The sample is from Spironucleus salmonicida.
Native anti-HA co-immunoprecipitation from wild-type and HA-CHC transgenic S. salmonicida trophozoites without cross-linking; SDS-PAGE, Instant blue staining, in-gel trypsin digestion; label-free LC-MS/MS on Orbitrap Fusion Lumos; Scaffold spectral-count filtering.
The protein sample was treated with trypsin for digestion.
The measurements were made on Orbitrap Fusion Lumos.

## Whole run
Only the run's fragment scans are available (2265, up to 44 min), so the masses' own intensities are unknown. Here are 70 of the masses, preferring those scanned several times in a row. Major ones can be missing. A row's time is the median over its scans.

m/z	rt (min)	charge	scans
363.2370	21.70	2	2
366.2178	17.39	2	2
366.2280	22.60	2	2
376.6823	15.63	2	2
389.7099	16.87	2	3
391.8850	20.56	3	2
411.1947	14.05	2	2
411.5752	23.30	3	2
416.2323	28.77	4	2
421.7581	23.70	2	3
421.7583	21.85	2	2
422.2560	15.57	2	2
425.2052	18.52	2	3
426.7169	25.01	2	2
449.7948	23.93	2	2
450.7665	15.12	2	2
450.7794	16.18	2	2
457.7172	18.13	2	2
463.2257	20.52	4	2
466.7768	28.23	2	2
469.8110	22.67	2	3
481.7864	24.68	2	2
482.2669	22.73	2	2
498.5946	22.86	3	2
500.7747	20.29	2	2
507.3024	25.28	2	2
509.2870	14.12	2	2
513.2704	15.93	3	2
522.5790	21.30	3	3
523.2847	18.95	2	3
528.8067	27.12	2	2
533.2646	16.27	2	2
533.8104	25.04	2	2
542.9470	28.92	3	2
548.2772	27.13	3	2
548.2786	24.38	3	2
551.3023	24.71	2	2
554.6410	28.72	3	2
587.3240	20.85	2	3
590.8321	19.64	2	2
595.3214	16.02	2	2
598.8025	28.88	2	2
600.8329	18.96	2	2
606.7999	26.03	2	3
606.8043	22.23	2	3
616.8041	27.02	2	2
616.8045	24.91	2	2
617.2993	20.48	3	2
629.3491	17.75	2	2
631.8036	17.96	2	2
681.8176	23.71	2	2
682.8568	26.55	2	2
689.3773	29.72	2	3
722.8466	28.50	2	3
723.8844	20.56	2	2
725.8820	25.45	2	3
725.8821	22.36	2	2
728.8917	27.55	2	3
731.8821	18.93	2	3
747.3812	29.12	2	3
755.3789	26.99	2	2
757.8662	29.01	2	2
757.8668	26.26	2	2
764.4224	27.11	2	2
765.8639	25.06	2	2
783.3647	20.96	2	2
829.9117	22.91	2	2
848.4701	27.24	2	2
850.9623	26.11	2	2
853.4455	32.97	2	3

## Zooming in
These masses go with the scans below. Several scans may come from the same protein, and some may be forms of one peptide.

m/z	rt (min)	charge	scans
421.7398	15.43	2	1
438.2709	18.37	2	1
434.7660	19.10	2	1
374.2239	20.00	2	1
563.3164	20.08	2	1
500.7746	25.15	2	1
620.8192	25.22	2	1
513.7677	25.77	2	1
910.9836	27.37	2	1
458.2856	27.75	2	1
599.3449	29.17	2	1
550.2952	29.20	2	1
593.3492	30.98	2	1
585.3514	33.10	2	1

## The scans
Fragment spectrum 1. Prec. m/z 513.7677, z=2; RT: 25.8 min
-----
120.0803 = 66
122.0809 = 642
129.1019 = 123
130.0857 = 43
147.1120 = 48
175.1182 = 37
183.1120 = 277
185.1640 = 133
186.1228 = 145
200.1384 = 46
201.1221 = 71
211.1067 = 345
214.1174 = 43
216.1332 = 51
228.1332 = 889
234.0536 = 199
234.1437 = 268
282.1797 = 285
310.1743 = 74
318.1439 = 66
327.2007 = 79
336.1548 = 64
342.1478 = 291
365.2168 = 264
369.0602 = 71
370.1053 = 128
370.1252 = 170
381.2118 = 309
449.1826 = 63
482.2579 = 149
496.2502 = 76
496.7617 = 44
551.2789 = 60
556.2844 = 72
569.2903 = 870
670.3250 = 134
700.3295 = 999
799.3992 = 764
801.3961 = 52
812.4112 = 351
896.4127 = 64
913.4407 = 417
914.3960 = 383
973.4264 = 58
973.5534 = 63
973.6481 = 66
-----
Best hit: LNVMSTFSK
Est. probability: 99%
From: Dynein heavy chain (SS50377_20700, A0A9P8M0H3)
Peak identities: {"immonium F": 120.0803, "y1-H2O": 129.1019, "y1-NH3": 130.0857, "y1": 147.1120, "internal NV-CO": 186.1228, "a2": 200.1384, "b2-NH3": 211.1067, "internal NV": 214.1174, "y2-H2O": 216.1332, "b2": 228.1332, "y2": 234.1437, "b3-NH3": 310.1743, "internal VMS": 318.1439, "b3": 327.2007, "internal STF": 336.1548, "y3": 381.2118, "y4": 482.2579, "y5-H2O": 551.2789, "y5": 569.2903, "y6": 700.3295, "y7": 799.3992, "y8-NH3": 896.4127, "y8": 913.4407}

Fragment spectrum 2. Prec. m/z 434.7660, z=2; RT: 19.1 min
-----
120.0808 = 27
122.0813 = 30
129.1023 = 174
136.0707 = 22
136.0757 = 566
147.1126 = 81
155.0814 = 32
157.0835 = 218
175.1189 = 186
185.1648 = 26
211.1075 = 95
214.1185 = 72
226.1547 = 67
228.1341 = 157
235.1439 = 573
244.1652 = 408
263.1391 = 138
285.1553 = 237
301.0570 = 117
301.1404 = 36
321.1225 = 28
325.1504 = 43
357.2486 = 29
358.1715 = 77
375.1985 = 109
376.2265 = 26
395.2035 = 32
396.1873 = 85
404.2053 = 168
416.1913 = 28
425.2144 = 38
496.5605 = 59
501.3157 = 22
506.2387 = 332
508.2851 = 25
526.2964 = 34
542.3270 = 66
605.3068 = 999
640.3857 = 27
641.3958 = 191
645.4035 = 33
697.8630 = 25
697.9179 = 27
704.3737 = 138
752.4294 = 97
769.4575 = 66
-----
Best hit: VQVNAIPK
Est. probability: 99%
From: RNA helicase (SS50377_11141, V6LXU2)
Peak identities: {"y1-H2O": 129.1023, "y1": 147.1126, "b2-NH3": 211.1075, "y2-H2O": 226.1547, "b2": 228.1341, "y2": 244.1652, "y3": 357.2486, "y5": 542.3270, "y6": 641.3958, "y7-NH3": 752.4294, "y7": 769.4575}

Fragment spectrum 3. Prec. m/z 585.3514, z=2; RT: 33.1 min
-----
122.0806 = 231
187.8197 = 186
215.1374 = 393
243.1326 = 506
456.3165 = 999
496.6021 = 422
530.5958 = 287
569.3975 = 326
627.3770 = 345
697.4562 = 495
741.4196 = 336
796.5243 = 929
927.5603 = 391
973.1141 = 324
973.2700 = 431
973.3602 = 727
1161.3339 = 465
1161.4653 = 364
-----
Best hit: ELMVQLPLVK
Est. probability: 99%
From: Dynein heavy chain (SS50377_20700, A0A9P8M0H3)
Peak identities: {"a2": 215.1374, "b2": 243.1326, "y4": 456.3165, "y5": 569.3975, "y6": 697.4562, "y7": 796.5243, "y8": 927.5603}

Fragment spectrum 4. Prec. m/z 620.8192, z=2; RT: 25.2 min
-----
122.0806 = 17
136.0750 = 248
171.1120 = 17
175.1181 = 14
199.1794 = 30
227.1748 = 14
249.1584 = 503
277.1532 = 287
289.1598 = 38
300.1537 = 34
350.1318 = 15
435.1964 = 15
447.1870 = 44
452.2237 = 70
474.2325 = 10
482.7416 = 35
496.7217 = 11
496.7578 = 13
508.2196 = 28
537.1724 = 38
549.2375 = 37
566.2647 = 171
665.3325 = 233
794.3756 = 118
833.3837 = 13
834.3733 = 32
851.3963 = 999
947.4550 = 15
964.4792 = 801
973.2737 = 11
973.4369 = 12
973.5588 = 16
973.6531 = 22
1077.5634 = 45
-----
Best hit: YLIGEVNYGGR
Est. probability: 99%
From: Dynein heavy chain (SS50377_20700, A0A9P8M0H3)
Peak identities: {"immonium Y": 136.0750, "internal IG": 171.1120, "y1": 175.1181, "internal LI-CO": 199.1794, "internal LI": 227.1748, "a2": 249.1584, "b2": 277.1532, "y3": 289.1598, "internal IGE": 300.1537, "y4-NH3": 435.1964, "y4": 452.2237, "y9-NH3++": 474.2325, "y9++": 482.7416, "y5-NH3": 549.2375, "y5": 566.2647, "y6": 665.3325, "y7": 794.3756, "y8-H2O": 833.3837, "y8-NH3": 834.3733, "y8": 851.3963, "y9-NH3": 947.4550, "y9": 964.4792, "y10": 1077.5634}

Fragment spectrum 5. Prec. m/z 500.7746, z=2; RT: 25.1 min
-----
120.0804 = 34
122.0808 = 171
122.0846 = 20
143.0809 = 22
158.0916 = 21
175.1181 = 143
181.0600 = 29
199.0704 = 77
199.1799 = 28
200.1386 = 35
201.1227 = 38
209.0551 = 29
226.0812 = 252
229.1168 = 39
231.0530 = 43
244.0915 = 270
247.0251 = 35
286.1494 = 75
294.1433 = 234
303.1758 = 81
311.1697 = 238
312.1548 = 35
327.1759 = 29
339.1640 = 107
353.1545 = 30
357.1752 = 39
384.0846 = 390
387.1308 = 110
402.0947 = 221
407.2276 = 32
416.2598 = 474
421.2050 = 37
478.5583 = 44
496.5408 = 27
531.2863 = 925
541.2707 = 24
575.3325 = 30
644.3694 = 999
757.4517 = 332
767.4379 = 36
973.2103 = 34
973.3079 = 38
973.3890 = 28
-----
Best hit: ENILDLQR
Est. probability: 99%
From: Dynein heavy chain (SS50377_20700, A0A9P8M0H3)
Peak identities: {"y1-NH3": 158.0916, "y1": 175.1181, "internal LD-CO": 201.1227, "b2-H2O": 226.0812, "internal LD": 229.1168, "b2": 244.0915, "y2-NH3": 286.1494, "y2": 303.1758, "b3-H2O": 339.1640, "b3": 357.1752, "y3": 416.2598, "y4": 531.2863, "y5": 644.3694, "y6": 757.4517}

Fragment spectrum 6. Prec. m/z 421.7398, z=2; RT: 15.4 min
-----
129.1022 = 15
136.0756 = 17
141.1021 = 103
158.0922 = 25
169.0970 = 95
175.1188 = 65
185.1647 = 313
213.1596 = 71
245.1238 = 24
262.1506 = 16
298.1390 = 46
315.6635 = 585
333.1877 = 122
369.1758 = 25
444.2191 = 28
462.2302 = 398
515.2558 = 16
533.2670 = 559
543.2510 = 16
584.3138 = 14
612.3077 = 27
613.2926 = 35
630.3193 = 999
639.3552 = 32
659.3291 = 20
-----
Best hit: VIPAEASR
Est. probability: 99%
From: Dynein heavy chain (SS50377_20700, A0A9P8M0H3)
Peak identities: {"internal PA-CO": 141.1021, "y1-NH3": 158.0922, "internal PA": 169.0970, "y1": 175.1188, "a2": 185.1647, "b2": 213.1596, "y2-NH3": 245.1238, "y2": 262.1506, "internal PAE": 298.1390, "y6++": 315.6635, "y3": 333.1877, "internal PAEA": 369.1758, "y4-H2O": 444.2191, "y4": 462.2302, "y5-H2O": 515.2558, "y5": 533.2670, "y6-H2O": 612.3077, "y6-NH3": 613.2926, "y6": 630.3193}

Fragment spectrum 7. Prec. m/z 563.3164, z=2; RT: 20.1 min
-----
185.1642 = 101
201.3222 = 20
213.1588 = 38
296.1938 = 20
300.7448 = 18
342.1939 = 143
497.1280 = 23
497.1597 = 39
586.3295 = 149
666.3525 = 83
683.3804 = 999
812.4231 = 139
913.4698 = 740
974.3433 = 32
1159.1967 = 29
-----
Best hit: IVTEPPNSLR
Est. probability: 90%
From: Dynein heavy chain (SS50377_20700, A0A9P8M0H3)
Peak identities: {"a2": 185.1642, "b2": 213.1588, "b3-H2O": 296.1938, "y6++": 342.1939, "y5": 586.3295, "y6-NH3": 666.3525, "y6": 683.3804, "y7": 812.4231, "y8": 913.4698}

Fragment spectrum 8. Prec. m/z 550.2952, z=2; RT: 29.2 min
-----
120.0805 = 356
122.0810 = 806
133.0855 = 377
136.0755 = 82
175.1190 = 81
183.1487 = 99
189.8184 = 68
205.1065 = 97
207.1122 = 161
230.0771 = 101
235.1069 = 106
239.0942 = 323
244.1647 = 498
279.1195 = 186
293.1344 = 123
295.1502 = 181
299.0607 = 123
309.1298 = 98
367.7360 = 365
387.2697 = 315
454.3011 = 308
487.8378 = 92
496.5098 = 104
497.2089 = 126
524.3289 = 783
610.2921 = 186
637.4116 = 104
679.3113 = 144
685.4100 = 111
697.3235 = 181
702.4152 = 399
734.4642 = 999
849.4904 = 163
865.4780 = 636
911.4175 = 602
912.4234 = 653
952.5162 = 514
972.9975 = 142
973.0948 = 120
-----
Best hit: FSYFTPLPK
Est. probability: 99%
From: RNA helicase (SS50377_11141, V6LXU2)
Peak identities: {"immonium F": 120.0805, "immonium Y": 136.0755, "a2": 207.1122, "b2": 235.1069, "y2": 244.1647, "y4": 454.3011, "y6": 702.4152, "y7": 865.4780, "y8": 952.5162}

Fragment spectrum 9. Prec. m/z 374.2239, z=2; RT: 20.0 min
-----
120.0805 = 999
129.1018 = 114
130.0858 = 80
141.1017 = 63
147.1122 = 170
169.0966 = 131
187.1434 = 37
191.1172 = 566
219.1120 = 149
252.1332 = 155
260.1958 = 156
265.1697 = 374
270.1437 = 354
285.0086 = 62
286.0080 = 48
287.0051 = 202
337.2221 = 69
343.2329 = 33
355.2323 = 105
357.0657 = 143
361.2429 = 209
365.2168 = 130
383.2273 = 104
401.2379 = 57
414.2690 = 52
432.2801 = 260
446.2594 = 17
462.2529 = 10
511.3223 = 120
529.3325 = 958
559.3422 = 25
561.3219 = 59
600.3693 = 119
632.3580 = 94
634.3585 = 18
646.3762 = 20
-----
Best hit: FAPATLK
Est. probability: 99%
From: Dynein heavy chain (SS50377_20700, A0A9P8M0H3)
Peak identities: {"immonium F": 120.0805, "y1-H2O": 129.1018, "y1-NH3": 130.0858, "internal AP-CO": 141.1017, "y1": 147.1122, "internal AP": 169.0966, "a2": 191.1172, "b2": 219.1120, "internal PAT-H2O": 252.1332, "y2": 260.1958, "y5++": 265.1697, "internal PAT": 270.1437, "y3-H2O": 343.2329, "y3": 361.2429, "precursor-H2O++": 365.2168, "internal PATL": 383.2273, "y4-H2O": 414.2690, "y4": 432.2801, "y5-H2O": 511.3223, "y5": 529.3325, "y6": 600.3693}

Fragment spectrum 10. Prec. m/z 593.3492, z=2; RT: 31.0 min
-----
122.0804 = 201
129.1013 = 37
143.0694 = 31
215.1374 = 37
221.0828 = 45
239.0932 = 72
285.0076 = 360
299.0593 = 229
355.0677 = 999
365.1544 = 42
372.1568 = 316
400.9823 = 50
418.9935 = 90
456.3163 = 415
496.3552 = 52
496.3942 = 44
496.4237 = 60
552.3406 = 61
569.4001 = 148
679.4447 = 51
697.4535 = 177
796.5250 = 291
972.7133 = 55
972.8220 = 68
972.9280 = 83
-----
Relative to scan 3, the neutral mass is about 16.00 Da heavier. The peaks in common include that scan's y4, y5, y6 and y7.
Best hit: ELM(ox)VQLPLVK
Est. probability: 90%
From: Dynein heavy chain (SS50377_20700, A0A9P8M0H3)
Peak identities: {"y1-H2O": 129.1013, "a2": 215.1374, "b3-H2O": 372.1568, "y4": 456.3163, "y5": 569.4001, "y6": 697.4535, "y7": 796.5250}

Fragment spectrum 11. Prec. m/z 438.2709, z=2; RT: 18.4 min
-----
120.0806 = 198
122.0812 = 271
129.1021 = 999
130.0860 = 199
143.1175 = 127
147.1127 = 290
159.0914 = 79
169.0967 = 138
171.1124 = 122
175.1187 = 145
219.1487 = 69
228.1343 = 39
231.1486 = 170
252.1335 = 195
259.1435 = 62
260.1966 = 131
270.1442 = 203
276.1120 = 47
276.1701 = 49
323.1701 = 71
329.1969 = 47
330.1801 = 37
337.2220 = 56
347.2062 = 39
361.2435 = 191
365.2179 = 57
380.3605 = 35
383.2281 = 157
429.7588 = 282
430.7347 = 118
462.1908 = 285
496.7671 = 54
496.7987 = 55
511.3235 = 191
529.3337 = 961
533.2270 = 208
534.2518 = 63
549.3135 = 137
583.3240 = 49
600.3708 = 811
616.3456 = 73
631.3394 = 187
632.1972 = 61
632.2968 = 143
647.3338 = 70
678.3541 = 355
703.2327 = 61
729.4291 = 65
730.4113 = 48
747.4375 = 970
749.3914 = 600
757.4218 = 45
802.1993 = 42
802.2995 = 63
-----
Compared with scan 9, the neutral mass is about 128.09 Da heavier. Shared peaks include that scan's y1, y2, y3, y5 and y6. Moved by the same mass: scan 9's b2 to 347.2062 (b3 here).
Best hit: KFAPATLK
Est. probability: 99%
From: Dynein heavy chain (SS50377_20700, A0A9P8M0H3)
Peak identities: {"immonium F": 120.0806, "y1-H2O": 129.1021, "y1-NH3": 130.0860, "y1": 147.1127, "internal AP": 169.0967, "internal PAT-H2O": 252.1335, "b2-NH3": 259.1435, "y2": 260.1966, "internal PAT": 270.1442, "b2": 276.1701, "b3-H2O": 329.1969, "b3-NH3": 330.1801, "b3": 347.2062, "y3": 361.2435, "b7++": 365.2179, "internal PATL": 383.2281, "precursor-NH3++": 429.7588, "y5-H2O": 511.3235, "y5": 529.3337, "y6": 600.3708, "b6": 616.3456, "b7": 729.4291, "y7-NH3": 730.4113, "y7": 747.4375}

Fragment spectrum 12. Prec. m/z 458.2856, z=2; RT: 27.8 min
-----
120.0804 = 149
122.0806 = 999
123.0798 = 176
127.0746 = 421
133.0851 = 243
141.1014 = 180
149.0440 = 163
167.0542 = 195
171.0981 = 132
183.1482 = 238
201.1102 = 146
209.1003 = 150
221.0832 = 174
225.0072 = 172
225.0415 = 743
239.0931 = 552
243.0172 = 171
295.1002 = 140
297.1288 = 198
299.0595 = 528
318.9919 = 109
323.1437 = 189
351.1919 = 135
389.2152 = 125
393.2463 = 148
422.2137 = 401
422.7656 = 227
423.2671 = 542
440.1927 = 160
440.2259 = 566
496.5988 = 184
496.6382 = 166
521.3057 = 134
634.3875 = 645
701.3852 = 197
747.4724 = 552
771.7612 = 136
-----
Best hit: APIIQFVK
Est. probability: 99%
From: Clu domain-containing protein (SS50377_12349, V6M318)
Peak identities: {"immonium F": 120.0804, "a2": 141.1014, "y3": 393.2463, "y7++": 422.7656, "y4": 521.3057, "y5": 634.3875, "y6": 747.4724}

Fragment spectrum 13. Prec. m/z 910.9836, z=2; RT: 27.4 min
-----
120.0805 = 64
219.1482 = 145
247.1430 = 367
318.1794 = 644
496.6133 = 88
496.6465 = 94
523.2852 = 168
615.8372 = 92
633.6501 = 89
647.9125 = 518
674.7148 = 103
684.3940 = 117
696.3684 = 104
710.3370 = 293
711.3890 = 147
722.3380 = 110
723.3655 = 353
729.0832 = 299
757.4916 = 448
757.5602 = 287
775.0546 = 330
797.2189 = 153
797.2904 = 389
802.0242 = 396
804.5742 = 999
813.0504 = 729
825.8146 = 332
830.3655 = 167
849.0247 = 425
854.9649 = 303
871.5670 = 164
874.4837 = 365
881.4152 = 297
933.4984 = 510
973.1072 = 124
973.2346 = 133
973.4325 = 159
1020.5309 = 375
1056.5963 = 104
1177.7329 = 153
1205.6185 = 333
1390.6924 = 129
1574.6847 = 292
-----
Best hit: FVALGQGQSPIAENYVK
Est. probability: 99%
From: Dynein heavy chain (SS50377_20700, A0A9P8M0H3)
Peak identities: {"immonium F": 120.0805, "a2": 219.1482, "b2": 247.1430, "b3": 318.1794, "y4": 523.2852, "y6": 723.3655, "y8": 933.4984, "y9": 1020.5309, "y11": 1205.6185, "y13": 1390.6924}

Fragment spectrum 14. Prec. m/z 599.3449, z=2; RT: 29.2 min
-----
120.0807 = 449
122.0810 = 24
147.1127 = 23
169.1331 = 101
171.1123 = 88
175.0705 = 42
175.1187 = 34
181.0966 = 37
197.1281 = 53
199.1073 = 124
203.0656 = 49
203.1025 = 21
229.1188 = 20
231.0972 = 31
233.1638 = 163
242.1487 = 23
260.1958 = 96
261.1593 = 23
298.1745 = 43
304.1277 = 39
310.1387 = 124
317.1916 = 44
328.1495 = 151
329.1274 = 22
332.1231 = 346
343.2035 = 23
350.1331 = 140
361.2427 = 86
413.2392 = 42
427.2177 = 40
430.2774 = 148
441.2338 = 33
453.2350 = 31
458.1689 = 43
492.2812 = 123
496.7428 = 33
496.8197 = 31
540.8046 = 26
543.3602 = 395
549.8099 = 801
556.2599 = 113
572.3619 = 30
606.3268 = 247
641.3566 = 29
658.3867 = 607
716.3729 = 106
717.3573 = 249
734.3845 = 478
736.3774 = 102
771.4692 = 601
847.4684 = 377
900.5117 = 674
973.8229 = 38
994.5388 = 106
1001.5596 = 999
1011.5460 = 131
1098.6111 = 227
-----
Best hit: VPTEIDLLAAR
Est. probability: 99%
From: Dynein heavy chain (SS50377_20700, A0A9P8M0H3)
Peak identities: {"a2": 169.1331, "internal PT-CO": 171.1123, "y1": 175.1187, "internal PT-H2O": 181.0966, "b2": 197.1281, "internal PT": 199.1073, "internal TE-CO": 203.1025, "internal ID": 229.1188, "internal TE": 231.0972, "b3": 298.1745, "internal PTE-H2O": 310.1387, "y3": 317.1916, "internal PTE": 328.1495, "internal DLLA": 413.2392, "b4": 427.2177, "y4": 430.2774, "internal PTEI": 441.2338, "y9-H2O++": 492.2812, "y10-H2O++": 540.8046, "y5": 543.3602, "y10++": 549.8099, "internal PTEID": 556.2599, "y6-NH3": 641.3566, "y6": 658.3867, "y7": 771.4692, "y8": 900.5117, "y9": 1001.5596, "y10": 1098.6111}
Likely co-fragmented peptide: DSFIQNMTLK, 2+, precursor 598.80. Ions: y1 147.1127, b2 203.0656, y2 260.1958, b3 350.1331, y3 361.2427, y5 606.3268, y6 734.3845, y7 847.4684, y8 994.5388

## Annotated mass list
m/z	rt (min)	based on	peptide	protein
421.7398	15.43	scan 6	VIPAEASR	Dynein heavy chain (A0A9P8M0H3)
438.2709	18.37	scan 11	KFAPATLK	Dynein heavy chain (A0A9P8M0H3)
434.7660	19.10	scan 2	VQVNAIPK	RNA helicase (V6LXU2)
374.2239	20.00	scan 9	FAPATLK	Dynein heavy chain (A0A9P8M0H3)
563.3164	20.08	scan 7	IVTEPPNSLR	Dynein heavy chain (A0A9P8M0H3)
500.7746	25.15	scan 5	ENILDLQR	Dynein heavy chain (A0A9P8M0H3)
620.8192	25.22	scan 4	YLIGEVNYGGR	Dynein heavy chain (A0A9P8M0H3)
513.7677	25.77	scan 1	LNVMSTFSK	Dynein heavy chain (A0A9P8M0H3)
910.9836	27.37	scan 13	FVALGQGQSPIAENYVK	Dynein heavy chain (A0A9P8M0H3)
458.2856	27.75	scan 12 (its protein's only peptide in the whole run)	APIIQFVK	Clu domain-containing protein (V6M318) (rests on one peptide)
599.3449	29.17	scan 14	VPTEIDLLAAR	Dynein heavy chain (A0A9P8M0H3)
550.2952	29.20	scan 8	FSYFTPLPK	RNA helicase (V6LXU2)
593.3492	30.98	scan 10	ELM(ox)VQLPLVK	Dynein heavy chain (A0A9P8M0H3)
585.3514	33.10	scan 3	ELMVQLPLVK	Dynein heavy chain (A0A9P8M0H3)

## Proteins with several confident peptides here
- Scans 1, 3, 4, 5, 6, 7, 9, 10, 11, 13 and 14: 10 peptides of Dynein heavy chain (SS50377_20700, A0A9P8M0H3). These scans cover residues 4521-4537, 4629-4647, 4725-4735, 4899-4909, 4938-4945, 4975-4982 and 5089-5106 of its 5158 residues.
- Scans 2 and 8: 2 peptides of RNA helicase (SS50377_11141, V6LXU2). These scans cover residues 985-992 and 1127-1135 of its 1991 residues.